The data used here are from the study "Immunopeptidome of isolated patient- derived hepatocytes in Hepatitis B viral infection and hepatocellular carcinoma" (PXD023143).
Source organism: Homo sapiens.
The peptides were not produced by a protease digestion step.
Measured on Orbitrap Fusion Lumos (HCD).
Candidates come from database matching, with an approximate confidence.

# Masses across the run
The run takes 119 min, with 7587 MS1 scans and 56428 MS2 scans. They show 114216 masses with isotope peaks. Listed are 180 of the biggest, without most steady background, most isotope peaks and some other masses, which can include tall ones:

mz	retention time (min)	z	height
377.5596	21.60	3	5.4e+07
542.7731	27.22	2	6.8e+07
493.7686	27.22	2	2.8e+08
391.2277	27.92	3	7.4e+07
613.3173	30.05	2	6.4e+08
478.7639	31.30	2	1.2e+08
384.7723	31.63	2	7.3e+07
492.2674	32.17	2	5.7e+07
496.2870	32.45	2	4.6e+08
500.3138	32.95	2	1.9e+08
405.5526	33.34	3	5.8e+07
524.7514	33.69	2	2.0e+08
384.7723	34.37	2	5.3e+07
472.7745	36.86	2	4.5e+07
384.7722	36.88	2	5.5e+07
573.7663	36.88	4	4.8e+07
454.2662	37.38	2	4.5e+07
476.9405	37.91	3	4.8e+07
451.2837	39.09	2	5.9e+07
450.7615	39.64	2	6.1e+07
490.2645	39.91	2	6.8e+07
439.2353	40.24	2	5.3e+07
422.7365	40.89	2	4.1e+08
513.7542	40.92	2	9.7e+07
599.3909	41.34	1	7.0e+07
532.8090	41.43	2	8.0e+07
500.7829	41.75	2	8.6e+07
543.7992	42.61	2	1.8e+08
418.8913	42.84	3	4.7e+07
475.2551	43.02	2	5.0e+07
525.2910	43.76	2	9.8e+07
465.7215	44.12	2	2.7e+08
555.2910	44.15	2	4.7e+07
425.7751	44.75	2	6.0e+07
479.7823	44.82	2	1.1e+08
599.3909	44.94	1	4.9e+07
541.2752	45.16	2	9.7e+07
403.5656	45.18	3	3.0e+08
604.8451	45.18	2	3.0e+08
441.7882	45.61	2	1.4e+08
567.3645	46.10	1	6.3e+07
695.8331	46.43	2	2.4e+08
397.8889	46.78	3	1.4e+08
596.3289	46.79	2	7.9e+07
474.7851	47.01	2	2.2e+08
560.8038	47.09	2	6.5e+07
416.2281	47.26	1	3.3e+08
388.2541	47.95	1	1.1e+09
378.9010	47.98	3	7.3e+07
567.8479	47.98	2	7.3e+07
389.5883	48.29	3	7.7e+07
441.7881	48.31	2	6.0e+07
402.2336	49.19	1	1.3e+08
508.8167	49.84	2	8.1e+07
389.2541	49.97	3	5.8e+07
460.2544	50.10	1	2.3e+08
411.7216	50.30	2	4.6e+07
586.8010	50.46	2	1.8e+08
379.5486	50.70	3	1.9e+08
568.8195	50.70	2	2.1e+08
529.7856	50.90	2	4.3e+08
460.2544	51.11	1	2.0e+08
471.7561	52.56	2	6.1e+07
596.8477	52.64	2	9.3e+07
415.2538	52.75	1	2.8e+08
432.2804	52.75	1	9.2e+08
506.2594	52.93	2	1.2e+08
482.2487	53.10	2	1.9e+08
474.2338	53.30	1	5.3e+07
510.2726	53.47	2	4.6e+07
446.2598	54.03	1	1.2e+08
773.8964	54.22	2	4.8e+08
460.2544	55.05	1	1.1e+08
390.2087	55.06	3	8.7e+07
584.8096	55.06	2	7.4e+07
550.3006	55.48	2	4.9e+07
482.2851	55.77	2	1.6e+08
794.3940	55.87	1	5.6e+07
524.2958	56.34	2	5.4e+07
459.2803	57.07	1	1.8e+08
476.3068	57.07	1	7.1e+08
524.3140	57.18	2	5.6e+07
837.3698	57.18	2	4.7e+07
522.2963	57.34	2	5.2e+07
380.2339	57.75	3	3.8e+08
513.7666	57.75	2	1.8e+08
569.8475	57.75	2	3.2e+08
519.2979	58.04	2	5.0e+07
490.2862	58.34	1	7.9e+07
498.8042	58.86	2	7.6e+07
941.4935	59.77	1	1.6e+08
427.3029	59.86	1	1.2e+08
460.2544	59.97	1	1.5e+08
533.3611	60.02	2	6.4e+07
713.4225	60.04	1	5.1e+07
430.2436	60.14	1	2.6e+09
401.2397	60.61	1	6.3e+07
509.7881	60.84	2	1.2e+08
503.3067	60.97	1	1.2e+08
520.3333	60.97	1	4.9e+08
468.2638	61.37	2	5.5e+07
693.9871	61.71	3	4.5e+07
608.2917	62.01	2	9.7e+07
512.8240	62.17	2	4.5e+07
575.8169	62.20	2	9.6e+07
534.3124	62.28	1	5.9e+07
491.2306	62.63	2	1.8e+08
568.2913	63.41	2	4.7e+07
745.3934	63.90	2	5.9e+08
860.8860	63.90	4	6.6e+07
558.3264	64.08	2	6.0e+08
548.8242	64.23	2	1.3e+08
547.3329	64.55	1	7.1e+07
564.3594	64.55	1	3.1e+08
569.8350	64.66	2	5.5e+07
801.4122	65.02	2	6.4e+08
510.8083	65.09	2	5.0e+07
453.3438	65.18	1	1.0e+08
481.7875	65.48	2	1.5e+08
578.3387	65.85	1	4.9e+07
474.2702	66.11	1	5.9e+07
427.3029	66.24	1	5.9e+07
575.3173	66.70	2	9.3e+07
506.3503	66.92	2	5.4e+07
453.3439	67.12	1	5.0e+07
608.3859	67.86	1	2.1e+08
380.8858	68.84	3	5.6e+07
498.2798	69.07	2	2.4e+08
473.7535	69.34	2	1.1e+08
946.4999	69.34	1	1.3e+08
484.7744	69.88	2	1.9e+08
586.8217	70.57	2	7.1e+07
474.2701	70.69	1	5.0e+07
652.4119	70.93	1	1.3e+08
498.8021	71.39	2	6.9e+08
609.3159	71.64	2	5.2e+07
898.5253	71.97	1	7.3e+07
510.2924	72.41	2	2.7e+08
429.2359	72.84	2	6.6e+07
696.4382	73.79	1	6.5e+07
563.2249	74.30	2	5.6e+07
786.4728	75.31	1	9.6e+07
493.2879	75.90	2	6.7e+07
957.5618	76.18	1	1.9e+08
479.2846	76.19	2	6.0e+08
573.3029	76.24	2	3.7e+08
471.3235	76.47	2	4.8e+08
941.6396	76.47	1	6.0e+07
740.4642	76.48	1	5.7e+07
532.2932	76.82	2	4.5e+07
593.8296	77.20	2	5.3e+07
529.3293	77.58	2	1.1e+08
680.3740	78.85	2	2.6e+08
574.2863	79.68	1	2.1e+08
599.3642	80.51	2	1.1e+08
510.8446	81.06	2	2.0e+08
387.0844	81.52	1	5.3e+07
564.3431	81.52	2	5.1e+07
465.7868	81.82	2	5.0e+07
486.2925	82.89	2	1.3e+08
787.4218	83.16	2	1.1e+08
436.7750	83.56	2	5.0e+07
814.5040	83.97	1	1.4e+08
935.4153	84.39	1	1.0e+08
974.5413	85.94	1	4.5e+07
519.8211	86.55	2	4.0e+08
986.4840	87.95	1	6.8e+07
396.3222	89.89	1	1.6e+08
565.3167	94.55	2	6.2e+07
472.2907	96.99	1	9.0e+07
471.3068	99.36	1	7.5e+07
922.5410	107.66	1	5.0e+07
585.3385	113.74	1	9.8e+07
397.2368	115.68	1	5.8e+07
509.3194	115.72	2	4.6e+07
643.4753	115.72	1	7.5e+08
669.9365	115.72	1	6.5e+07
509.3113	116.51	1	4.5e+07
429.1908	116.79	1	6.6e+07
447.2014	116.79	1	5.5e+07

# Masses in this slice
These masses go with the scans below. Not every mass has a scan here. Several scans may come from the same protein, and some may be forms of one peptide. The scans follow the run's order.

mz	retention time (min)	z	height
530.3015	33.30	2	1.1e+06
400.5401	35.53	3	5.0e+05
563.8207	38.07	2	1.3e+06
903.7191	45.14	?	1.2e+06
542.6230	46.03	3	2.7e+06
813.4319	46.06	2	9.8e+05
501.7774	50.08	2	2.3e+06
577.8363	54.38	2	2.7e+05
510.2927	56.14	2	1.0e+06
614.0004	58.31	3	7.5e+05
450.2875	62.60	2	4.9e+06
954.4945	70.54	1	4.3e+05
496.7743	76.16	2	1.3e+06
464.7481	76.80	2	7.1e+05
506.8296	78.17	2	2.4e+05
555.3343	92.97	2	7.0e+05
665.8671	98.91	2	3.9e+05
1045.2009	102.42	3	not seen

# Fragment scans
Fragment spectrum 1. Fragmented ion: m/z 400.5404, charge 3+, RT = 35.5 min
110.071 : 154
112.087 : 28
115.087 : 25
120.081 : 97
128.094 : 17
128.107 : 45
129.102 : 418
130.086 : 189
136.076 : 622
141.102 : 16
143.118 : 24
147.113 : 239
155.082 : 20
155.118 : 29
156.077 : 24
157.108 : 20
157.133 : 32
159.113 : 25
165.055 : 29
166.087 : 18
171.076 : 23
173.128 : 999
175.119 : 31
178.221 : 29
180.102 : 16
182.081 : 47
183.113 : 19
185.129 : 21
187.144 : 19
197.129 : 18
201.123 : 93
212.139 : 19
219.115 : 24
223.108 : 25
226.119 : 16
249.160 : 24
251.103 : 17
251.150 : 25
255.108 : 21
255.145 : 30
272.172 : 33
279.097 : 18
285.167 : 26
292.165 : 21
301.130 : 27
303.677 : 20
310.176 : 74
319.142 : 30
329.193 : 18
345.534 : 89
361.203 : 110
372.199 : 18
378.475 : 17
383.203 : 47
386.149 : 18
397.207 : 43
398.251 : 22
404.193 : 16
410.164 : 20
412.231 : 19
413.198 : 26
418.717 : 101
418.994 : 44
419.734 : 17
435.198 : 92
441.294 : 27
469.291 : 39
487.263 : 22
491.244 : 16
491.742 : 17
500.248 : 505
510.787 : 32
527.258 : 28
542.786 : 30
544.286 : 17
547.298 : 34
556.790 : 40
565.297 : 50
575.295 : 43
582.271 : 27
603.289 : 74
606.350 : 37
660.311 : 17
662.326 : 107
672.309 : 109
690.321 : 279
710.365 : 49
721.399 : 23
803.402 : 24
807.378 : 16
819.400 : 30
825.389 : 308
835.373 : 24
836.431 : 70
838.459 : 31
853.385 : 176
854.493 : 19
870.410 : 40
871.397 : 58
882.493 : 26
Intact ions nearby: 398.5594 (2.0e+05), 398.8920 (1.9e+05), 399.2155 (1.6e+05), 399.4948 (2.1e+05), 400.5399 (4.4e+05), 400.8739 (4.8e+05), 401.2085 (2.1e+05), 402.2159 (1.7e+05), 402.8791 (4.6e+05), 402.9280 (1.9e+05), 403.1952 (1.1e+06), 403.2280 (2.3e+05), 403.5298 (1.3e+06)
Fragment matches:
mz,ion
173.128,a2
136.076,imm Y
500.248,y8²⁺
129.102,y1-H2O
147.113,y1
130.086,y1-NH3
361.203,y6²⁺
418.717,y7²⁺
201.123,b2
435.198,int(YDR)
310.176,y2
836.431,y7
565.297,y5
397.207,y3
556.790,y9²⁺
819.400,y7-NH3
112.087,imm R-NH3
527.258,b9²⁺
223.108,int(SY-CO)
803.402,b7
721.399,y6
292.165,y2-H2O
412.231,int(RPAS)
183.113,b2-H2O
279.097,int(YD)
491.742,y8-H2O²⁺+i
251.103,int(SY)
491.244,y8-H2O²⁺
Candidates:
* SLYDRPASYK 99%
Protein: Platelet-derived growth factor receptor alpha (PDGFRA, P16234)

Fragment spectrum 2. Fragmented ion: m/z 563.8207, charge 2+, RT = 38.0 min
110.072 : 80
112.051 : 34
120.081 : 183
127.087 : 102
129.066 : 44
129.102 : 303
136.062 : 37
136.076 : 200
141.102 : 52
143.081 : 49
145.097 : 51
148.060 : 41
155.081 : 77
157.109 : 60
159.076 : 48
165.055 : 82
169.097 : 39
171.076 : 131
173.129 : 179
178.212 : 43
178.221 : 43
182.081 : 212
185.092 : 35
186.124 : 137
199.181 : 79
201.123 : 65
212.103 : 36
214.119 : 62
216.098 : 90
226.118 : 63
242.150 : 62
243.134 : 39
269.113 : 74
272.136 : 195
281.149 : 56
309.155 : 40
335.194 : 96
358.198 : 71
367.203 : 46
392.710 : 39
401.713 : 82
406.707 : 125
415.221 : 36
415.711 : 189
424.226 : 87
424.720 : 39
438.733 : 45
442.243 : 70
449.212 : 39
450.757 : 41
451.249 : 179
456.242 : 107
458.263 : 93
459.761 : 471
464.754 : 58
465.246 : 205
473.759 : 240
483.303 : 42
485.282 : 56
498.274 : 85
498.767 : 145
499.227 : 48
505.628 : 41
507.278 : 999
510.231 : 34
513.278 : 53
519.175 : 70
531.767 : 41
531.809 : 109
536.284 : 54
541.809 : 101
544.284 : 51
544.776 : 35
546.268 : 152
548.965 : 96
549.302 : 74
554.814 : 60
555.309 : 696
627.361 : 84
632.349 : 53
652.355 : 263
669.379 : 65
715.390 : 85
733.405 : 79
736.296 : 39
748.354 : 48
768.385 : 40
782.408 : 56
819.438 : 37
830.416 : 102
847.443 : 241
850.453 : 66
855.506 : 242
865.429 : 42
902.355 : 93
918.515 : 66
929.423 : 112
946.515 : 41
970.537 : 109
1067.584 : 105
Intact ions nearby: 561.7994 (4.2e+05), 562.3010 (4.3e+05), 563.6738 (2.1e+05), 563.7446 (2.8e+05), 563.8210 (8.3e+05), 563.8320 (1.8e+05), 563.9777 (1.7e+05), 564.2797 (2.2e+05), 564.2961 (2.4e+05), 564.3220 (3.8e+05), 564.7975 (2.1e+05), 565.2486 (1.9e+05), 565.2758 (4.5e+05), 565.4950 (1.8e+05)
Fragment matches:
mz,ion
555.309,parent-NH3²⁺
652.355,b5-NH3
855.506,y7
272.136,b2
970.537,y8
335.194,b5²⁺
458.263,y4
498.274,b8²⁺
850.453,b7-NH3
669.379,b5
242.150,y2-H2O
554.814,parent-H2O²⁺
513.278,b4
243.134,y2-NH3
Candidates:
* RDQLRPTQL 99%
Protein: Myoferlin (MYOF, Q9NZM1)
Probably co-isolated: RAKEFTNVY [z=2] - y1 182.081, y2 281.149, b4 485.282, b5 632.349, b6 733.405, b7 847.443, b8 946.515

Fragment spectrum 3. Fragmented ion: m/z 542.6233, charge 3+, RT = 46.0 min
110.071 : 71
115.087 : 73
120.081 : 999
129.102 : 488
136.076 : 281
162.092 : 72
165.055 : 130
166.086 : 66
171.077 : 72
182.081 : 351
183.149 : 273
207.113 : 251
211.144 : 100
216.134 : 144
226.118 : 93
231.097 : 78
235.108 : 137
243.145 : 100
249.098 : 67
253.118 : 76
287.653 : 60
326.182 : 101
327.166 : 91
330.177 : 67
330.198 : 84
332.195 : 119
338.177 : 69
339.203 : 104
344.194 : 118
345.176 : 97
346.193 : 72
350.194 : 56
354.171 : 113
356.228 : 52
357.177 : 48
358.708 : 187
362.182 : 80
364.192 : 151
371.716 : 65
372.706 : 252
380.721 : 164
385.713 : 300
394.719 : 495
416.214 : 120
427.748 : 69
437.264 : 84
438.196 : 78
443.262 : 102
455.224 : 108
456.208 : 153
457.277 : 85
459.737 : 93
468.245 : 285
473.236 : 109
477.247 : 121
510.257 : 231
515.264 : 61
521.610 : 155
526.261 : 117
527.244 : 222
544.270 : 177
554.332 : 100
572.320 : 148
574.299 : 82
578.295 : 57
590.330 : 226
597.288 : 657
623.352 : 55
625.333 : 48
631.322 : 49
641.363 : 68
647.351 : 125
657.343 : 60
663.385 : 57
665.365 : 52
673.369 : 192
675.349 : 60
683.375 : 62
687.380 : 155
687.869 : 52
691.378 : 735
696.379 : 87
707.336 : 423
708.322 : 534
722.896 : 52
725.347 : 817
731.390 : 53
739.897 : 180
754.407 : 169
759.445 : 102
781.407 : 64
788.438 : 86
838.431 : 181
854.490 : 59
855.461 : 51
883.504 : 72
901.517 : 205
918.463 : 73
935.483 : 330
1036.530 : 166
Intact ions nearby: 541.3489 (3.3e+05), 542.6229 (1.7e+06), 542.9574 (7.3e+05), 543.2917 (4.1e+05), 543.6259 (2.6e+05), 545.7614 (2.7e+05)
Fragment matches:
mz,ion
120.081,imm F
725.347,y6
691.378,b6
597.288,y5
708.322,y6-NH3
394.719,b7²⁺
707.336,y6-H2O
182.081,y1
935.483,y8
385.713,b7-H2O²⁺
468.245,y8²⁺
136.076,imm Y
183.149,int(PI-CO)
207.113,a2
510.257,y4
590.330,b5
901.517,b8
673.369,b6-H2O
838.431,y7
739.897,y13²⁺
1036.530,y9
687.380,b12²⁺
572.320,b5-H2O
216.134,int(SK)
235.108,b2
477.247,b4
416.214,int(SKEA)
344.194,int(QSK)
354.171,y6-H2O²⁺
473.236,int(QSKE)
339.203,int(PIQ)
443.262,int(SNKI)
326.182,int(QSK-H2O)
211.144,int(PI)
243.145,int(NK)
554.332,int(PIQSK)
345.176,int(SKE)
459.737,y8-NH3²⁺
327.166,int(SKE-H2O)
696.379,y12²⁺
788.438,b7
457.277,int(NKIT)
253.118,y2
918.463,y8-NH3
883.504,b8-H2O
346.193,b6²⁺
330.177,int(SNK)
683.375,int(PIQSKE)
663.385,a6
731.390,y13-NH3²⁺
722.896,b13²⁺
687.869,y12-NH3²⁺
356.228,int(NKI)
Candidates:
* FSNKITPIQSKEAY 99%
Protein: Adenylate kinase 4, mitochondrial (AK4, P27144)

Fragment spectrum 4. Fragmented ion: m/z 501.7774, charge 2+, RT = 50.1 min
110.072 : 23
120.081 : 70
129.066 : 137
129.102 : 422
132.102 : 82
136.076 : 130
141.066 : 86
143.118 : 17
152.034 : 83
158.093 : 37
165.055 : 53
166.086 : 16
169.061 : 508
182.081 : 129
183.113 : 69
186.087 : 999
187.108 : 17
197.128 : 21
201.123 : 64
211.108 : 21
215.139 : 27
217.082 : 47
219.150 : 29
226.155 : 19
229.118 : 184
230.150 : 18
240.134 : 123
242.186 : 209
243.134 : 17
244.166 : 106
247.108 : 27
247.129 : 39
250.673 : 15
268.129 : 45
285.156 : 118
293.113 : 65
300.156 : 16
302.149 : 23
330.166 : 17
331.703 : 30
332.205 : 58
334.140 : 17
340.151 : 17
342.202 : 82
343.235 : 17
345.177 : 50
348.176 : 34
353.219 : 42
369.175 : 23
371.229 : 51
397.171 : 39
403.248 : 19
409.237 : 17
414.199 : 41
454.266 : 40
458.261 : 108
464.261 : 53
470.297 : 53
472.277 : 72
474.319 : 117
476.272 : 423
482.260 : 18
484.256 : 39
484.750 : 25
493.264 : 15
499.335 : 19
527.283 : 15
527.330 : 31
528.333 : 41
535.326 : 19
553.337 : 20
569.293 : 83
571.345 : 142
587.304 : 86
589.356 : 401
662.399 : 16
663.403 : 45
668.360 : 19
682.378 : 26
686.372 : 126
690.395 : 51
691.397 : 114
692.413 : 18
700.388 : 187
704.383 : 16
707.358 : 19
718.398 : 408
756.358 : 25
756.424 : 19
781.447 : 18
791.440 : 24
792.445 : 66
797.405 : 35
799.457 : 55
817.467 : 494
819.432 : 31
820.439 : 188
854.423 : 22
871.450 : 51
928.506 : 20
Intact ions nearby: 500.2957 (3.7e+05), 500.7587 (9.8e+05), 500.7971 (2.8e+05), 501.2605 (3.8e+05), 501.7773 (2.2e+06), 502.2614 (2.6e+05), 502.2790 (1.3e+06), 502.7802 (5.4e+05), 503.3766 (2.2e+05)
Fragment matches:
mz,ion
186.087,b2
169.061,b2-NH3
817.467,y7
476.272,y4
718.398,y6
589.356,y5
242.186,int(IK)
700.388,y6-H2O
229.118,y2-H2O
571.345,y5-H2O
285.156,b3
458.261,y4-H2O
342.202,int(VEI)
132.102,y1
472.277,int(EIKT)
799.457,y7-H2O
464.261,y8-H2O²⁺
470.297,int(VEIK)
371.229,int(EIK)
871.450,b8
345.177,int(KTD)
217.082,int(TD)
268.129,b3-NH3
353.219,int(EIK-H2O)
414.199,b4
397.171,b4-NH3
247.129,y2
158.093,a2
348.176,y3
215.139,int(EI-CO)
854.423,b8-NH3
928.506,y8-NH3
756.424,b7
230.150,int(KT)
243.134,int(EI)
343.235,int(IKT)
330.166,y3-H2O
409.237,y7²⁺
527.283,b5
493.264,parent-NH3²⁺
Candidates:
* GQVEIKTDL 99%
Protein: C4b-binding protein alpha chain (C4BPA, P04003)

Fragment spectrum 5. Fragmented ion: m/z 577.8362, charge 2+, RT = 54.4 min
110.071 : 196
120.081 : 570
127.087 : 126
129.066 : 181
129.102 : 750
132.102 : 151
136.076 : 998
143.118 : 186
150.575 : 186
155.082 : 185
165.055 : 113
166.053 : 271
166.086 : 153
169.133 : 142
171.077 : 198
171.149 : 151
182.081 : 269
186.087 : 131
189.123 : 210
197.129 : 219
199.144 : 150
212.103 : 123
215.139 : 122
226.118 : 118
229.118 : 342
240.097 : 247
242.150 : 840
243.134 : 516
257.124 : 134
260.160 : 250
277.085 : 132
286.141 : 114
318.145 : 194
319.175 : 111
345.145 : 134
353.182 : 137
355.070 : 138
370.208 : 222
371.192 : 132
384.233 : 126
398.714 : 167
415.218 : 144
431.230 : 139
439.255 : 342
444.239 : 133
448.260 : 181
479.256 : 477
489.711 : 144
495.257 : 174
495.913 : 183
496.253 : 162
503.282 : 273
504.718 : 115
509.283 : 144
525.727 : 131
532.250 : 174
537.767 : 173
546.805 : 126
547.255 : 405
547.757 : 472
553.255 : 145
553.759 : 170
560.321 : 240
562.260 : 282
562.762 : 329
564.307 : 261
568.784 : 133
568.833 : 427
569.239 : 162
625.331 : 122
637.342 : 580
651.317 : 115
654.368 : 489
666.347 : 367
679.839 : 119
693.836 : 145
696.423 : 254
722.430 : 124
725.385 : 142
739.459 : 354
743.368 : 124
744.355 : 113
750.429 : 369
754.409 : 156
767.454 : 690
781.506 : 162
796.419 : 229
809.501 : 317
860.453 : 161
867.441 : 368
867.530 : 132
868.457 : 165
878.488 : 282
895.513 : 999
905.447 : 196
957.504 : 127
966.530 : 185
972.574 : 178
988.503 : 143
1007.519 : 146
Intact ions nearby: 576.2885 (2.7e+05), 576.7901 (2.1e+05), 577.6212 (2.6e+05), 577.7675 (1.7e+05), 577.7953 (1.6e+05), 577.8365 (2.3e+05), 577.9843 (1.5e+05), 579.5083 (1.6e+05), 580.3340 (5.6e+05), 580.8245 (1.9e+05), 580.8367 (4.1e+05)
Fragment matches:
mz,ion
895.513,b7
242.150,y2-H2O
767.454,b6
637.342,b5-NH3
243.134,y2-NH3
654.368,b5
568.833,parent-H2O²⁺
750.429,b6-NH3
739.459,a6
439.255,b7-H2O²⁺
878.488,b7-NH3
503.282,b8-H2O²⁺
260.160,y2
240.097,b2-NH3
370.208,y3-H2O
448.260,b7²⁺
132.102,y1
509.283,b4-NH3
257.124,b2
371.192,y3-NH3
384.233,b6²⁺
319.175,b5-NH3²⁺
Candidates:
* QQRLQLQQL 99%
Protein: TOX high mobility group box family member 3 (TOX3, O15405)

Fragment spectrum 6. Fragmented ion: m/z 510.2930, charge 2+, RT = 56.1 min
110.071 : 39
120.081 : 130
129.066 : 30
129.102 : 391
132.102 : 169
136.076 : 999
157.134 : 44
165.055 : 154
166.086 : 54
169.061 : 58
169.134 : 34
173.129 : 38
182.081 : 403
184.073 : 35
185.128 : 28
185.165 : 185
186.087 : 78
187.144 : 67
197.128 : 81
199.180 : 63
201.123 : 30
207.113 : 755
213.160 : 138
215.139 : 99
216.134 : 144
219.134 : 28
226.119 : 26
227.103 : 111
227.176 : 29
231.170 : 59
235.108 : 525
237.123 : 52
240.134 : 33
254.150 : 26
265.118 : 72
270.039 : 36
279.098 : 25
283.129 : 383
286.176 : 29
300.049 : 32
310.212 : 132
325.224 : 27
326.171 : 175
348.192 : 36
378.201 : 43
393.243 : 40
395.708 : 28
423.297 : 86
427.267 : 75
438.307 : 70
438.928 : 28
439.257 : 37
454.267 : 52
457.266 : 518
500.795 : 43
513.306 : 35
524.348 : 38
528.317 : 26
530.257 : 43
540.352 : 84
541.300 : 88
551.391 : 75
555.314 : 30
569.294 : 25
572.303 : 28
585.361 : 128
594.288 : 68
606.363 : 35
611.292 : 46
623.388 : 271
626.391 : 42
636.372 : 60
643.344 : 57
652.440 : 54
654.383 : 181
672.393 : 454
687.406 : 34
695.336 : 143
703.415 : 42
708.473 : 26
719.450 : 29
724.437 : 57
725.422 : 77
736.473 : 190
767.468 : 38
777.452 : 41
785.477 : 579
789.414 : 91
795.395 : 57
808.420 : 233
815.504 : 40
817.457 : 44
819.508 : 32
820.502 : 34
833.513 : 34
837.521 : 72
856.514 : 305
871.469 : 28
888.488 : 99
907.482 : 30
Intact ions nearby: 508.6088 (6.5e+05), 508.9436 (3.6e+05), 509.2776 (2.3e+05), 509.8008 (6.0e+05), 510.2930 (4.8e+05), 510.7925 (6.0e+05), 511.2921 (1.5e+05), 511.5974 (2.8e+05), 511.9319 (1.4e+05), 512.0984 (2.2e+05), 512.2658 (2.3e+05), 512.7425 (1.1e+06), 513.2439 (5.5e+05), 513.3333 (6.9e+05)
Fragment matches:
mz,ion
136.076,imm Y
207.113,a2
785.477,y7
235.108,b2
457.266,y4
672.393,y6
856.514,y8
654.383,y6-H2O
326.171,int(PEV)
132.102,y1
216.134,int(SK)
213.160,y2-H2O
585.361,y5
227.103,int(PE)
888.488,b8
789.414,b7
231.170,y2
643.344,b6-NH3
454.267,int(KPEV)
157.134,int(AI-CO)
393.243,y7²⁺
767.468,y7-H2O
173.129,int(IS-CO)
439.257,y4-H2O
348.192,b3
201.123,int(IS)
185.128,int(AI)
Candidates:
* YAISKPEVL 99%
Protein: Zinc finger protein 746 (ZNF746, Q6NUN9)

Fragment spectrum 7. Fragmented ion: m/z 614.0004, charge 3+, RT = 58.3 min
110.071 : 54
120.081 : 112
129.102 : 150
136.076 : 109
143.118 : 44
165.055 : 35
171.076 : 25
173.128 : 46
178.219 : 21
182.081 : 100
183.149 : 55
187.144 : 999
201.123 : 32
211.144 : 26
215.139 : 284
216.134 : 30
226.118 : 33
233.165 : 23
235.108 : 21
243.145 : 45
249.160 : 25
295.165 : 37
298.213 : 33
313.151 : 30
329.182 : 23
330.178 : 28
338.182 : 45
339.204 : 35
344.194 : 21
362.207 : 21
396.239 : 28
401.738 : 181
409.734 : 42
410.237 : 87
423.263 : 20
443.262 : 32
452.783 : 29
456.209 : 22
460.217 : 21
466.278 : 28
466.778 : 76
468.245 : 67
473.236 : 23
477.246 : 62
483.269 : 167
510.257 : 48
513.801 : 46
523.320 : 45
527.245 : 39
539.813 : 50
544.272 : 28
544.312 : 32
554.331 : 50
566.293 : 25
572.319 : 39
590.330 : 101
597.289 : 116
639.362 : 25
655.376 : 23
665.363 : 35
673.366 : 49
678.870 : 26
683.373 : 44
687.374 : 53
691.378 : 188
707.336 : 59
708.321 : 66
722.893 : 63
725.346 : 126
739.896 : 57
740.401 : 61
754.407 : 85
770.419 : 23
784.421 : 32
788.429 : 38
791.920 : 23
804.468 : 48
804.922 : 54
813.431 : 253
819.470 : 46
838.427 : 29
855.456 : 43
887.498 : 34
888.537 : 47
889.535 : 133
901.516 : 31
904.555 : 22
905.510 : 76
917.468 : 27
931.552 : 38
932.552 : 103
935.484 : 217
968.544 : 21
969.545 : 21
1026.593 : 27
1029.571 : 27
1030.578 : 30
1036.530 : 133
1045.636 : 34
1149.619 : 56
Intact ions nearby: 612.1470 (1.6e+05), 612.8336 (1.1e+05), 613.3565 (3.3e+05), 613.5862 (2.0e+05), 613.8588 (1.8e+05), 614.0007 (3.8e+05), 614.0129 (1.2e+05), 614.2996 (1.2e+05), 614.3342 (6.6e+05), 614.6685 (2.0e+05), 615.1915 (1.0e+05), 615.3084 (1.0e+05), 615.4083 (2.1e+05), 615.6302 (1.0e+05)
Relative to scan 3, this peptide measures about 214.13 Da heavier. Shared peaks include scan 3's y4, y5, y6, y7, y8, y8²⁺, y9 and y13²⁺. Moved by the same mass: scan 3's b4 to 691.378 (b6 here), b5 to 804.468 (b7 here), b6 to 905.510 (b8 here).
Fragment matches:
mz,ion
187.144,a2
215.139,b2
813.431,y14²⁺
935.484,y8
691.378,b6
1036.530,y9
725.346,y6
597.289,y5
120.081,imm F
136.076,imm Y
182.081,y1
905.510,b8
468.245,y8²⁺
708.321,y6-NH3
477.246,int(FSNK)
740.401,y13²⁺+i
707.336,y6-H2O
739.896,y13²⁺
1149.619,y10
183.149,int(PI-CO)
804.922,y14-NH3²⁺
687.374,y12-H2O²⁺
554.331,int(PIQSK)
673.366,b6-H2O
804.468,b7
510.257,y4
243.145,int(NK)
683.373,int(PIQSKE)
339.204,int(PIQ)
887.498,b8-H2O
443.262,int(SNKI)
216.134,int(SK)
838.427,y7
330.178,int(SNK)
917.468,y8-H2O
211.144,int(PI)
639.362,y11²⁺
473.236,int(QSKE)
329.182,int(IQS)
344.194,b3-H2O
235.108,y2-H2O
362.207,b3
Candidates:
* TLFSNKITPIQSKEAY 99%
Protein: Adenylate kinase 4, mitochondrial (AK4, P27144)

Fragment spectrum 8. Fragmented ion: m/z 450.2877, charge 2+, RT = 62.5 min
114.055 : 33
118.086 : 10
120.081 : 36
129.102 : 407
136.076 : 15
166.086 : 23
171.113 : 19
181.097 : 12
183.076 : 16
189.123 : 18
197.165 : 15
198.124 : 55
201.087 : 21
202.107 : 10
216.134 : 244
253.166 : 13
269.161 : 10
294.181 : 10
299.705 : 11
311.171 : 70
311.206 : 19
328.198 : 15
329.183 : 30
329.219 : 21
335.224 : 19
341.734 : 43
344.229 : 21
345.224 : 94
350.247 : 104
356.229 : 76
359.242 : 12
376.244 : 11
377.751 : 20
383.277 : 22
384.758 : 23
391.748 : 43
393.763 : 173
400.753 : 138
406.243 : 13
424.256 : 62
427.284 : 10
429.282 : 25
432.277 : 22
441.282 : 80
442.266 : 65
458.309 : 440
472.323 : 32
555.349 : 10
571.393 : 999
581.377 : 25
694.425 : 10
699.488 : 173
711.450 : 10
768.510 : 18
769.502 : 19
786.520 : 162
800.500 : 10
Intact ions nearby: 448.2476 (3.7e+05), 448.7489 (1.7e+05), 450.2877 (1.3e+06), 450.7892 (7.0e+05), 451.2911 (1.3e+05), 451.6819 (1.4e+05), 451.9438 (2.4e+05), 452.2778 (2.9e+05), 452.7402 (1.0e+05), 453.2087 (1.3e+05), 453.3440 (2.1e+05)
Fragment matches:
mz,ion
571.393,y5
458.309,y4
216.134,int(SK)
393.763,y7²⁺
699.488,y6
786.520,y7
350.247,y6²⁺
345.224,y3
441.282,parent-H2O²⁺
356.229,b6²⁺
311.171,b3-H2O
442.266,b4
424.256,b4-H2O
198.124,int(SK-H2O)
341.734,y6-NH3²⁺
391.748,b7²⁺
114.055,b1
329.183,b3
384.758,y7-H2O²⁺
383.277,int(LLR)
329.219,int(SKL)
201.087,b2
311.206,int(SKL-H2O)
171.113,y2-H2O
768.510,y7-H2O
189.123,y2
183.076,b2-H2O
328.198,y3-NH3
555.349,b5
118.086,y1
694.425,b6-NH3
711.450,b6
Candidates:
* (+42.01)-ASKLLRAV 99%
Protein: Adenylate kinase 4, mitochondrial (AK4, P27144)

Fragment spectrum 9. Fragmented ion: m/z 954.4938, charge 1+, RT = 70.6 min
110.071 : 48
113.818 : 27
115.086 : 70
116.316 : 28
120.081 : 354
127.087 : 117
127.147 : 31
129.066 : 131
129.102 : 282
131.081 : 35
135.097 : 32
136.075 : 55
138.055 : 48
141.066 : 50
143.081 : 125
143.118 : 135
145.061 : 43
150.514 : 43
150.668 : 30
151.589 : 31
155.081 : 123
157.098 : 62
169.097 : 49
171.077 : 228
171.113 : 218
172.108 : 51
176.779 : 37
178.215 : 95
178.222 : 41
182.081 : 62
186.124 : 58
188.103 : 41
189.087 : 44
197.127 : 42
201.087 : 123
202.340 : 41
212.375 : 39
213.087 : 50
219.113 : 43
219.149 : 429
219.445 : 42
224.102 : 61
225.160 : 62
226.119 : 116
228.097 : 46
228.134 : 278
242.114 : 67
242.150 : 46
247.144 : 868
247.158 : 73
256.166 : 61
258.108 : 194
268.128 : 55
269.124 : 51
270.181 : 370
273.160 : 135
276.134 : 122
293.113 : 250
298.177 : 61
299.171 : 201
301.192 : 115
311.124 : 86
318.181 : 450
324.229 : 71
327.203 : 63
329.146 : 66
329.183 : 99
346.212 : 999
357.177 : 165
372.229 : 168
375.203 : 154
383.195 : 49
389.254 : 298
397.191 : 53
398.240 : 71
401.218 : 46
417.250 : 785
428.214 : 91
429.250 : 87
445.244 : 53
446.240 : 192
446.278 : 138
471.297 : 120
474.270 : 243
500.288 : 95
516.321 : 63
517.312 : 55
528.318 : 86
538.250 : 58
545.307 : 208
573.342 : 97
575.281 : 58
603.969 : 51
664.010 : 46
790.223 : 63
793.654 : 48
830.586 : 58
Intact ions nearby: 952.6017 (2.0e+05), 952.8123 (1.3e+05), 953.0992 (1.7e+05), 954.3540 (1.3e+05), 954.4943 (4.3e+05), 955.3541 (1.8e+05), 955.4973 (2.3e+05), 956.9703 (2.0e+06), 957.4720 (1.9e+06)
Fragment matches:
mz,ion
346.212,b3
247.144,b2
417.250,b4
219.149,a2
270.181,int(VVA)
120.081,imm F
389.254,a4
228.134,int(AVG)
293.113,y2-H2O
299.171,int(AVGA)
258.108,int(GAE)
357.177,int(VGAE)
573.342,b6
311.124,y2
516.321,b5
327.203,int(VAVG)
182.081,y1
538.250,y5
136.075,imm Y
Candidates:
* FVVAVGAEY 99%
Protein: NADH dehydrogenase [ubiquinone] 1 beta subcomplex subunit 3 (NDUFB3, O43676)

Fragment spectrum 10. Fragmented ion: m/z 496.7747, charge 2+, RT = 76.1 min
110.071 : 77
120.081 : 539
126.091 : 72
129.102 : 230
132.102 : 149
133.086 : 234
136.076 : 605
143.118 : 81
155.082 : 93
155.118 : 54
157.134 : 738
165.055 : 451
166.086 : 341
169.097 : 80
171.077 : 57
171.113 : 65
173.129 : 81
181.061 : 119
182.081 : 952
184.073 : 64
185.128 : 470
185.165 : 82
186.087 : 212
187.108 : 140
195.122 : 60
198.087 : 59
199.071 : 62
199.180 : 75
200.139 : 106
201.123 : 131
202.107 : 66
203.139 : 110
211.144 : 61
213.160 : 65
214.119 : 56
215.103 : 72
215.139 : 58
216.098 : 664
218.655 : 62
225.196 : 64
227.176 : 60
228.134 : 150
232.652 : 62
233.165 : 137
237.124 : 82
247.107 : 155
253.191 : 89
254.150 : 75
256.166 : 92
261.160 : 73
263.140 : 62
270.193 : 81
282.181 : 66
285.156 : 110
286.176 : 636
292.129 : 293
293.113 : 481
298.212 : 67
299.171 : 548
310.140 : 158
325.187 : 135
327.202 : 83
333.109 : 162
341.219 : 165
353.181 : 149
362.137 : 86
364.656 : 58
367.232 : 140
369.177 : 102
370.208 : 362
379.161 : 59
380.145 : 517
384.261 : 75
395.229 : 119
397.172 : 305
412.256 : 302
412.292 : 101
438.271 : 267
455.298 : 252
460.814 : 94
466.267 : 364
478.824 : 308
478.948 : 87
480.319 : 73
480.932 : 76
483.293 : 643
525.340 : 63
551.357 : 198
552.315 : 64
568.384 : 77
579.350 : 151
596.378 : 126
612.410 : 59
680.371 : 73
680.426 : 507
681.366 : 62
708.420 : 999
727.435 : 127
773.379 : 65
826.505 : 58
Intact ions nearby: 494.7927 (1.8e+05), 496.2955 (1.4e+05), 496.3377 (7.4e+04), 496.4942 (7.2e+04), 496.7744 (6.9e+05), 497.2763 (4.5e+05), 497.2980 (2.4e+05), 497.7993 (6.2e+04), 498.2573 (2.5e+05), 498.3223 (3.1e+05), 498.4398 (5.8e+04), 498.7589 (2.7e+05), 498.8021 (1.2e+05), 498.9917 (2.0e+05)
Fragment matches:
mz,ion
182.081,y1
157.134,a2
483.293,b5
136.076,imm Y
299.171,int(LAN)
380.145,y3-NH3
293.113,y2-NH3
185.128,b2
466.267,b5-NH3
370.208,b4
397.172,y3
412.256,int(LANL)
292.129,y2-H2O
455.298,a5
341.219,int(NLI)
310.140,y2
579.350,b6-NH3
353.181,b4-NH3
596.378,b6
256.166,b3
568.384,a6
379.161,y3-H2O
Candidates:
* ALANLISQY 99%
Protein: Multidrug and toxin extrusion protein 1 (SLC47A1, Q96FL8)

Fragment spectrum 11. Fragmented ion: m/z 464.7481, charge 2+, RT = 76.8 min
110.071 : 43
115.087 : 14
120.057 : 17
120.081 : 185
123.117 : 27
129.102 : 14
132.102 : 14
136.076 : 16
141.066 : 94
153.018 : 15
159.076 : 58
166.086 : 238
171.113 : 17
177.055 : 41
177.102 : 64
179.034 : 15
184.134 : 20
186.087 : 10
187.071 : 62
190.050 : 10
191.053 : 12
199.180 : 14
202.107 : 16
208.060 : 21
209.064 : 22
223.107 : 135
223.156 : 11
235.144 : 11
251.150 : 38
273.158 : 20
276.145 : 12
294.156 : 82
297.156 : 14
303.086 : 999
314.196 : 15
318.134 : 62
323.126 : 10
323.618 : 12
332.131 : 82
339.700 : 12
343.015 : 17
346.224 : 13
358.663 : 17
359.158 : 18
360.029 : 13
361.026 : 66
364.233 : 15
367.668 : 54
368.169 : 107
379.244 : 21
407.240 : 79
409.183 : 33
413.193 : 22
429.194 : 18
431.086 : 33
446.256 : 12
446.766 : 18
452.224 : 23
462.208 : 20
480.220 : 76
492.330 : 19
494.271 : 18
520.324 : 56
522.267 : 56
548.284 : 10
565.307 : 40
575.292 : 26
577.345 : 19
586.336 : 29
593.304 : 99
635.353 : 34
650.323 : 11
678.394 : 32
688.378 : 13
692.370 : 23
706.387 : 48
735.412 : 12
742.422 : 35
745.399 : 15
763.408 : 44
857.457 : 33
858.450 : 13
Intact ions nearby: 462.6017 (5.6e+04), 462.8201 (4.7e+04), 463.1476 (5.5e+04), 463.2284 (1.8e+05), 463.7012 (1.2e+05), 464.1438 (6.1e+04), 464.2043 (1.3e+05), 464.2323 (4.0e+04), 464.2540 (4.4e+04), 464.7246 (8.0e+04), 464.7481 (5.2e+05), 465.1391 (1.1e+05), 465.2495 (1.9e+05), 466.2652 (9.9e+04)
Fragment matches:
mz,ion
166.086,y1
120.081,imm F
223.107,y2
593.304,b6
294.156,int(GVH)
407.240,int(GVHL)
480.220,b5
187.071,b2
159.076,a2
706.387,b7
763.408,b8
110.071,imm H
565.307,a6
742.422,y7
409.183,int(DGVH)
857.457,y8
678.394,a7
586.336,y5
575.292,b6-H2O
452.224,a5
462.208,b5-H2O
364.233,int(HLL)
745.399,b8-H2O
297.156,b6²⁺
688.378,b7-H2O
735.412,a8
Candidates:
* ADGVHLLGF 99%
Protein: F-box/LRR-repeat protein 18 (FBXL18, Q96ME1)

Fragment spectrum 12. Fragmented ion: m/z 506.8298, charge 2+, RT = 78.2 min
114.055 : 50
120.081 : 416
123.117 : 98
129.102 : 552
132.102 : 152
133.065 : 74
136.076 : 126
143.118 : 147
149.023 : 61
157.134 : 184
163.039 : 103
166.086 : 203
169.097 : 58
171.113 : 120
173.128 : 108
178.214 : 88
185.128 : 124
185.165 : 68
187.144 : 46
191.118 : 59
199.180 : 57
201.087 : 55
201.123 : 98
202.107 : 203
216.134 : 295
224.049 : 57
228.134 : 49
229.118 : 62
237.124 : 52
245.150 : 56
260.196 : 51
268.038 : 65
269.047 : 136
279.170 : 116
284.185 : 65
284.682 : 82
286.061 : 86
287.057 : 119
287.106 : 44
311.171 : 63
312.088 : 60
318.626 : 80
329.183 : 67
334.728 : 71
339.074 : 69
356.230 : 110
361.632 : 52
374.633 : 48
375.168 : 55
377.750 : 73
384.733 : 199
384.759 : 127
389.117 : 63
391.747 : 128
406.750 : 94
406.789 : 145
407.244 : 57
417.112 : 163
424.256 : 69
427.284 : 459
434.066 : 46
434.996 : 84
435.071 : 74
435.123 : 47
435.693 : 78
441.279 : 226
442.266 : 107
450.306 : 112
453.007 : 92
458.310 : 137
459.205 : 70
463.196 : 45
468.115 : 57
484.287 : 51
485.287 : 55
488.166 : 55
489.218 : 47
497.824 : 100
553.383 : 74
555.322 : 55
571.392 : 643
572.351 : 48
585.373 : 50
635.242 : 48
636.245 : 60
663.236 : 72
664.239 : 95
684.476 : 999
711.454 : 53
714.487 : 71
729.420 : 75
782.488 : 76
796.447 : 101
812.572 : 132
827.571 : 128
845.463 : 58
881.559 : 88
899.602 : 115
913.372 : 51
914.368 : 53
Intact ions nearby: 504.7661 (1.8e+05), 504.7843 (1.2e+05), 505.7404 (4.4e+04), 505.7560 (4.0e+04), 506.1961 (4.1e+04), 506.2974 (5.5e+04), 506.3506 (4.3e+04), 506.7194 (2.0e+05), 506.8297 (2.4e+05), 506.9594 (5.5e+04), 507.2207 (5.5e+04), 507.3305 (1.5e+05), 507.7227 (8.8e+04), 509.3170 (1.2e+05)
Against scan 8, the neutral mass is about 113.08 Da heavier. Shared peaks include scan 8's b1, b2, b3, b4, b6, b6²⁺ and b7²⁺. Shifted by that mass, divided by the ion's charge: that scan's y3 to 458.310 (y4 here), y4 to 571.392 (y5 here), y5 to 684.476 (y6 here), y6 to 812.572 (y7 here), y6²⁺ to 406.789 (y7²⁺ here).
Fragment matches:
mz,ion
684.476,y6
571.392,y5
441.279,b8²⁺
132.102,y1
406.789,y7²⁺
458.310,y4
812.572,y7
391.747,b7²⁺
899.602,y8
450.306,y8²⁺
356.230,b6²⁺
442.266,b4
497.824,parent-H2O²⁺
881.559,b8
782.488,b7
424.256,b4-H2O
329.183,b3
311.171,b3-H2O
201.087,b2
711.454,b6
114.055,b1
Candidates:
* (+42.01)-ASKLLRAVI 99%
Protein: Adenylate kinase 4, mitochondrial (AK4, P27144)

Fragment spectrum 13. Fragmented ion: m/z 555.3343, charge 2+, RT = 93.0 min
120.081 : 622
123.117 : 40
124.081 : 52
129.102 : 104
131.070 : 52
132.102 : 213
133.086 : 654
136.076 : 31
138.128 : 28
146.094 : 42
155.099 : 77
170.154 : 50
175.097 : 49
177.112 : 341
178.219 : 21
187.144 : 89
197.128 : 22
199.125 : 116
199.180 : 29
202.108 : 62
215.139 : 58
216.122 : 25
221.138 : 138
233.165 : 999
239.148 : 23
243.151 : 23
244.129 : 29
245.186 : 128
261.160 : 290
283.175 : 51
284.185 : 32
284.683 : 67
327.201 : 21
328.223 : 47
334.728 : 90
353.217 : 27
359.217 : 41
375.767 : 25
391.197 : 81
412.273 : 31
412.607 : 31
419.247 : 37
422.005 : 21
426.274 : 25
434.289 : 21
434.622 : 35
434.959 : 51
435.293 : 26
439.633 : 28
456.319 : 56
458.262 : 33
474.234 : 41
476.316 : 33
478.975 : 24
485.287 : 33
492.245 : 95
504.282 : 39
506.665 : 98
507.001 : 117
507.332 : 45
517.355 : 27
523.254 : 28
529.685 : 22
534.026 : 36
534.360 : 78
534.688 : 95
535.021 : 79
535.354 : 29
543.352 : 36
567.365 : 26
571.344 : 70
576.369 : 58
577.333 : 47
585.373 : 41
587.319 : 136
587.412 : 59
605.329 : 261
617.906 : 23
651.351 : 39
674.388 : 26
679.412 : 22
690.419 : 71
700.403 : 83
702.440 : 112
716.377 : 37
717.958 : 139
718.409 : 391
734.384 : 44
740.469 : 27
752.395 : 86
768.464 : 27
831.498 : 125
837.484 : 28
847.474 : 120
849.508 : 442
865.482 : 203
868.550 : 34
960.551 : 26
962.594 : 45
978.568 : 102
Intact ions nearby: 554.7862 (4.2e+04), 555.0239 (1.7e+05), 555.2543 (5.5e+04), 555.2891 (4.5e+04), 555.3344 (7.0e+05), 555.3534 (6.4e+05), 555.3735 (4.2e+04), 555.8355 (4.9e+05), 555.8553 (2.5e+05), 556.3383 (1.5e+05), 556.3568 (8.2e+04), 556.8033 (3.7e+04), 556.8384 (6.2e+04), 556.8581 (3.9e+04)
Fragment matches:
mz,ion
233.165,a2
120.081,imm F
849.508,y7
261.160,b2
132.102,y1
865.482,b7
245.186,y2
831.498,y7-H2O
847.474,b7-H2O
702.440,y6
978.568,b8
492.245,int(FDKT)
187.144,int(TL-CO)
752.395,b6
391.197,int(FDK)
587.412,y5
215.139,int(TL)
456.319,int(KTLL)
328.223,int(TLL)
962.594,y8
734.384,b6-H2O
504.282,int(LFDK)
651.351,b5
458.262,int(DKTL)
244.129,int(DK)
523.254,b4
837.484,a7
960.551,b8-H2O
243.151,b2-H2O
197.128,int(TL-H2O)
Candidates:
* FLFDKTLLI 99%
Protein: Pleckstrin homology domain-containing family G member 3 (PLEKHG3, A1L390)

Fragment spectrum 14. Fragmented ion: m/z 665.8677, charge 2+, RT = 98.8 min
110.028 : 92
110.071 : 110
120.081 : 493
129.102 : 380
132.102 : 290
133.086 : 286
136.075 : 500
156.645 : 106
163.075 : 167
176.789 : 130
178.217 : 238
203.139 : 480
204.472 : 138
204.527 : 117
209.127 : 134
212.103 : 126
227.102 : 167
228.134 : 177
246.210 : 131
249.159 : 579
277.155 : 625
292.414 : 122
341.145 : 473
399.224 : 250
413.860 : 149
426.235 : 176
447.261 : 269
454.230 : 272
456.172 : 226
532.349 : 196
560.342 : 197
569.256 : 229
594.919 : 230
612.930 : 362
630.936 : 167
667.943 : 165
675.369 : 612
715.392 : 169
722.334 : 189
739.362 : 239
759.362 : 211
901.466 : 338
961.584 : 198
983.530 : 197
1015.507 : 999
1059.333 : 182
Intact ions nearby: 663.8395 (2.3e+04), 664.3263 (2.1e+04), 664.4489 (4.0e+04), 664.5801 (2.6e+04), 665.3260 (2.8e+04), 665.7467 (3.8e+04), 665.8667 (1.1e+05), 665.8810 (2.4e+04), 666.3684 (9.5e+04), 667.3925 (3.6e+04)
Fragment matches:
mz,ion
1015.507,b9
277.155,b2
675.369,b6
249.159,a2
136.075,imm Y
203.139,y2
341.145,int(PEN)
901.466,b8
132.102,y1
454.230,int(PENL)
447.261,b4
399.224,int(IGLD)
456.172,int(DPEN)
560.342,b5
532.349,a5
Candidates:
* YLIGLDPENLAL 99%
Protein: Peroxisomal carnitine O-octanoyltransferase (CROT, Q9UKG9)

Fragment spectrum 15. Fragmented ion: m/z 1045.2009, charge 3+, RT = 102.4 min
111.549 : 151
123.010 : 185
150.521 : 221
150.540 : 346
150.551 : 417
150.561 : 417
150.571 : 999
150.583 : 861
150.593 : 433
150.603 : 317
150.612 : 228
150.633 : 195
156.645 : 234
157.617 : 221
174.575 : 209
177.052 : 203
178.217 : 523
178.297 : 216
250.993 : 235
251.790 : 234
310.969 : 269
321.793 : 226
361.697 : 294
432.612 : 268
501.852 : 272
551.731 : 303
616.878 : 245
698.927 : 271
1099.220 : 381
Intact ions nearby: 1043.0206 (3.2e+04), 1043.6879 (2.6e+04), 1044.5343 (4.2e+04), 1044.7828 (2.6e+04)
Fragment matches: none
Candidates: no peptide assigned

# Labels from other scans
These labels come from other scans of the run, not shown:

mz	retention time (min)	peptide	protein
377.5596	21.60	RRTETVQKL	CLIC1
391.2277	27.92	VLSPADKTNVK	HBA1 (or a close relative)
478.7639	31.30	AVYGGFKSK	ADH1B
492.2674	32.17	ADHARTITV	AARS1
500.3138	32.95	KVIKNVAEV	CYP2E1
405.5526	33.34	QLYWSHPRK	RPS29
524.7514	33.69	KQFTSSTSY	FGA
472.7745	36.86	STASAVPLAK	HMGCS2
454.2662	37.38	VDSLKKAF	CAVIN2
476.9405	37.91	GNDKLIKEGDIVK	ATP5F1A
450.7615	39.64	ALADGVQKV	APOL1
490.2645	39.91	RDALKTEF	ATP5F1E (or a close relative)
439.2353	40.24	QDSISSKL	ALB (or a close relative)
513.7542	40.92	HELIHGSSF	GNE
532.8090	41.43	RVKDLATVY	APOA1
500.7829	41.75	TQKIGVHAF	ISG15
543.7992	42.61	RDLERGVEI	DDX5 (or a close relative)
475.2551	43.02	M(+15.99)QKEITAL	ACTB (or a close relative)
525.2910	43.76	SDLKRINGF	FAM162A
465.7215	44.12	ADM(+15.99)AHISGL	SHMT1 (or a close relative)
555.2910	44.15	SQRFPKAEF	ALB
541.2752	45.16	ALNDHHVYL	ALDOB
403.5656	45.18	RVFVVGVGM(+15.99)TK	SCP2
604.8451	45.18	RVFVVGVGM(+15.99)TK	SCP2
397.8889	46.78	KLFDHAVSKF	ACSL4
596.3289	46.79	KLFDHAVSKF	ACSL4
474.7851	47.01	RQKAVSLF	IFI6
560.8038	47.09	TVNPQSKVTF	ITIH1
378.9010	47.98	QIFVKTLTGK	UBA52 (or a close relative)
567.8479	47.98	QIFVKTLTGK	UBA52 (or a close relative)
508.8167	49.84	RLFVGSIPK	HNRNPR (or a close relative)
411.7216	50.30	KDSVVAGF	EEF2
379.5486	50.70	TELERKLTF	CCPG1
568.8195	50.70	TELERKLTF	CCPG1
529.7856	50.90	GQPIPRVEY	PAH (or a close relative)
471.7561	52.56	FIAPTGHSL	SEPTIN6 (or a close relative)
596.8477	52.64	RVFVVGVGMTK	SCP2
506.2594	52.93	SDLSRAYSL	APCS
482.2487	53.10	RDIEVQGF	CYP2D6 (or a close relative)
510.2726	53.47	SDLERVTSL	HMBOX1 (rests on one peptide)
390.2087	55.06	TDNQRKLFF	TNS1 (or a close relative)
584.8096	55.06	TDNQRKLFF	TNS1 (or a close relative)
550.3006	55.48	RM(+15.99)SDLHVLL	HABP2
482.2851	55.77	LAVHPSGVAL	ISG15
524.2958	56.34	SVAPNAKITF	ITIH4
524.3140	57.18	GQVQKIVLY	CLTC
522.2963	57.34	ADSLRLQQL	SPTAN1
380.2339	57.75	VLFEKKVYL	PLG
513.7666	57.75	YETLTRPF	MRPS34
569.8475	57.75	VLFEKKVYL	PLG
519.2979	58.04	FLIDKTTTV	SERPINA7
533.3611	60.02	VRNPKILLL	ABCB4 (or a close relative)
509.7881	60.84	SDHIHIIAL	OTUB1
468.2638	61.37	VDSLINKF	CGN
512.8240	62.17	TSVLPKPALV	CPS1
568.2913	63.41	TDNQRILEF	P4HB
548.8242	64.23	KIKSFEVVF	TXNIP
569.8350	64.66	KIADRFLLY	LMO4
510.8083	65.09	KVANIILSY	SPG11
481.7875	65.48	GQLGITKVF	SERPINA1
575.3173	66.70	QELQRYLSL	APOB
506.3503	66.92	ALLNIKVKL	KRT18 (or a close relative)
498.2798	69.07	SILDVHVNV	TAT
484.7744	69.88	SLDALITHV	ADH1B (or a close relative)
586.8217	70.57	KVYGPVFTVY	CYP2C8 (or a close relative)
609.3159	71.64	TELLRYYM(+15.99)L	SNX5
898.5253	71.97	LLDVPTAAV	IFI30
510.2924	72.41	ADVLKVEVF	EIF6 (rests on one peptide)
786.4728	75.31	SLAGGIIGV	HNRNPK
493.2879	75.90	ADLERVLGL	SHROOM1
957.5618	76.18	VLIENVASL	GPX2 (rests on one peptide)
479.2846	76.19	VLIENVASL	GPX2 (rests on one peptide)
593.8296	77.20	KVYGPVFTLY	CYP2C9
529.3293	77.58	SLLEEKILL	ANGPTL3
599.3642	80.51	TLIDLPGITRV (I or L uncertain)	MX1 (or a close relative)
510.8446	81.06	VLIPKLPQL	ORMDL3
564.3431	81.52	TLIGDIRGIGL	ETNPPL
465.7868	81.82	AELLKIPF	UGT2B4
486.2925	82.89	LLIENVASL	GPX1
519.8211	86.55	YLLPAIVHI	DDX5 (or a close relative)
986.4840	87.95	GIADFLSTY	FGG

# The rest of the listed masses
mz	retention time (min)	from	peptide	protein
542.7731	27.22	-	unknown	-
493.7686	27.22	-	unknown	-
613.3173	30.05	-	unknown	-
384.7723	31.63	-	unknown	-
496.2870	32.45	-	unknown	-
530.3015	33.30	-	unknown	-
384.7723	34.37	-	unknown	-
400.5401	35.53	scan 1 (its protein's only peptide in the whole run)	SLYDRPASYK	PDGFRA (rests on one peptide)
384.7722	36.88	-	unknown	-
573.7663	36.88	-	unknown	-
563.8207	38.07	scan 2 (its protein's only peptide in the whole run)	RDQLRPTQL	MYOF (rests on one peptide)
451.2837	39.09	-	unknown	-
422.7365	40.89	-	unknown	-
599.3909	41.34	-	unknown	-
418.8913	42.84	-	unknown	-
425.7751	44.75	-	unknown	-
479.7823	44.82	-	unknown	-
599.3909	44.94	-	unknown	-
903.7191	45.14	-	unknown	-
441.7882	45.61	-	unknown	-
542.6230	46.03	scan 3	FSNKITPIQSKEAY	AK4
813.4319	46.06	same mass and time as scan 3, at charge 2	FSNKITPIQSKEAY	AK4
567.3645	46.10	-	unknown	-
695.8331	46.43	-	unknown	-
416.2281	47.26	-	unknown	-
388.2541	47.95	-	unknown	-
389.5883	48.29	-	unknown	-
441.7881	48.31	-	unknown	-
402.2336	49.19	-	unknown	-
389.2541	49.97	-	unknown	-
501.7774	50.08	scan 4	GQVEIKTDL	C4BPA
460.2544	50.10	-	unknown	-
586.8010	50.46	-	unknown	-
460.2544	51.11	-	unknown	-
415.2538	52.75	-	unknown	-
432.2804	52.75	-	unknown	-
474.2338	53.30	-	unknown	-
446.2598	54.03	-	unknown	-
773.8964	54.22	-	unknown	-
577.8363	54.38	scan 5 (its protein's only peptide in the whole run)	QQRLQLQQL	TOX3 (rests on one peptide)
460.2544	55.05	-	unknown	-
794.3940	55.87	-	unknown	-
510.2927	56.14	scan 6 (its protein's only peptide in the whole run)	YAISKPEVL	ZNF746 (rests on one peptide)
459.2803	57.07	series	likely a PEG-type polymer or detergent, in a series with steps of C2H4O	-
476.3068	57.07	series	likely a PEG-type polymer or detergent, in a series with steps of C2H4O	-
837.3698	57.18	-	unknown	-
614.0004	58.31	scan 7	TLFSNKITPIQSKEAY	AK4
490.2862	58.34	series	likely a PEG-type polymer or detergent, in a series with steps of C2H4O	-
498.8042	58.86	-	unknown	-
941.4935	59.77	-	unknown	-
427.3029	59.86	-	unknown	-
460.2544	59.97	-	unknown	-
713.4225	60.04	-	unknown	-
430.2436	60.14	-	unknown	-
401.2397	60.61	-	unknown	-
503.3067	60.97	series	likely a PEG-type polymer or detergent, in a series with steps of C2H4O	-
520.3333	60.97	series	likely a PEG-type polymer or detergent, in a series with steps of C2H4O	-
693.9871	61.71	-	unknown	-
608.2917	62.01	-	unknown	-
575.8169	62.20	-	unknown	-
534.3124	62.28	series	likely a PEG-type polymer or detergent, in a series with steps of C2H4O	-
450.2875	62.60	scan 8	(+42.01)-ASKLLRAV	AK4
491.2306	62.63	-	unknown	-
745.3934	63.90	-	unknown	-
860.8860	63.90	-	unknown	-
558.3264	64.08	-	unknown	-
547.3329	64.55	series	likely a PEG-type polymer or detergent, in a series with steps of C2H4O	-
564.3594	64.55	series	likely a PEG-type polymer or detergent, in a series with steps of C2H4O	-
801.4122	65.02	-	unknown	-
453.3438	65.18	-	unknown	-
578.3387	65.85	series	likely a PEG-type polymer or detergent, in a series with steps of C2H4O	-
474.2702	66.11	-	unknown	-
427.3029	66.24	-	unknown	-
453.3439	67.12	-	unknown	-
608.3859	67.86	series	likely a PEG-type polymer or detergent, in a series with steps of C2H4O	-
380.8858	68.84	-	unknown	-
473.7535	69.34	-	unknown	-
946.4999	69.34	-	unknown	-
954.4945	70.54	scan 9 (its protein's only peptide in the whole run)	FVVAVGAEY	NDUFB3 (rests on one peptide)
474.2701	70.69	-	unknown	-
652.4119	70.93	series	likely a PEG-type polymer or detergent, in a series with steps of C2H4O	-
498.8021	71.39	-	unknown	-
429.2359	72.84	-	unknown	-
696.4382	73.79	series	likely a PEG-type polymer or detergent, in a series with steps of C2H4O	-
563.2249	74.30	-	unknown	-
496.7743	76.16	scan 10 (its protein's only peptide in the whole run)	ALANLISQY	SLC47A1 (rests on one peptide)
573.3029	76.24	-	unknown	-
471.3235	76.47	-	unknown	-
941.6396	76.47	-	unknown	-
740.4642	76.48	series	likely a PEG-type polymer or detergent, in a series with steps of C2H4O	-
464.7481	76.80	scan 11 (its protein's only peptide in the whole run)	ADGVHLLGF	FBXL18 (rests on one peptide)
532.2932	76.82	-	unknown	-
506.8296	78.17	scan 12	(+42.01)-ASKLLRAVI	AK4
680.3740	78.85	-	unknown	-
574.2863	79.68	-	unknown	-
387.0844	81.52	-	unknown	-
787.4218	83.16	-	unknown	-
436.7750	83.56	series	likely a PEG-type polymer or detergent, in a series with steps of C2H4O	-
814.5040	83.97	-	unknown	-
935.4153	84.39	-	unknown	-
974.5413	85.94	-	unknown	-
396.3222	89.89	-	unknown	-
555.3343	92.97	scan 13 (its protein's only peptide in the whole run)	FLFDKTLLI	PLEKHG3 (rests on one peptide)
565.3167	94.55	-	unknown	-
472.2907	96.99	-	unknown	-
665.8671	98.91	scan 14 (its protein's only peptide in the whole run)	YLIGLDPENLAL	CROT (rests on one peptide)
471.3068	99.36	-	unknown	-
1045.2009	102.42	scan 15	unknown	-
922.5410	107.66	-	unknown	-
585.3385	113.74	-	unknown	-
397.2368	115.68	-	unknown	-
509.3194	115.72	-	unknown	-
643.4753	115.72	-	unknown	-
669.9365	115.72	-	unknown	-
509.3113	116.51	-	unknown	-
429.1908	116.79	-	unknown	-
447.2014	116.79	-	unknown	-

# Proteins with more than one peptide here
- Scans 3, 7, 8 and 12: 4 peptides of Adenylate kinase 4, mitochondrial (AK4, P27144). These scans cover residues 2-10 and 208-223 of its 223 residues.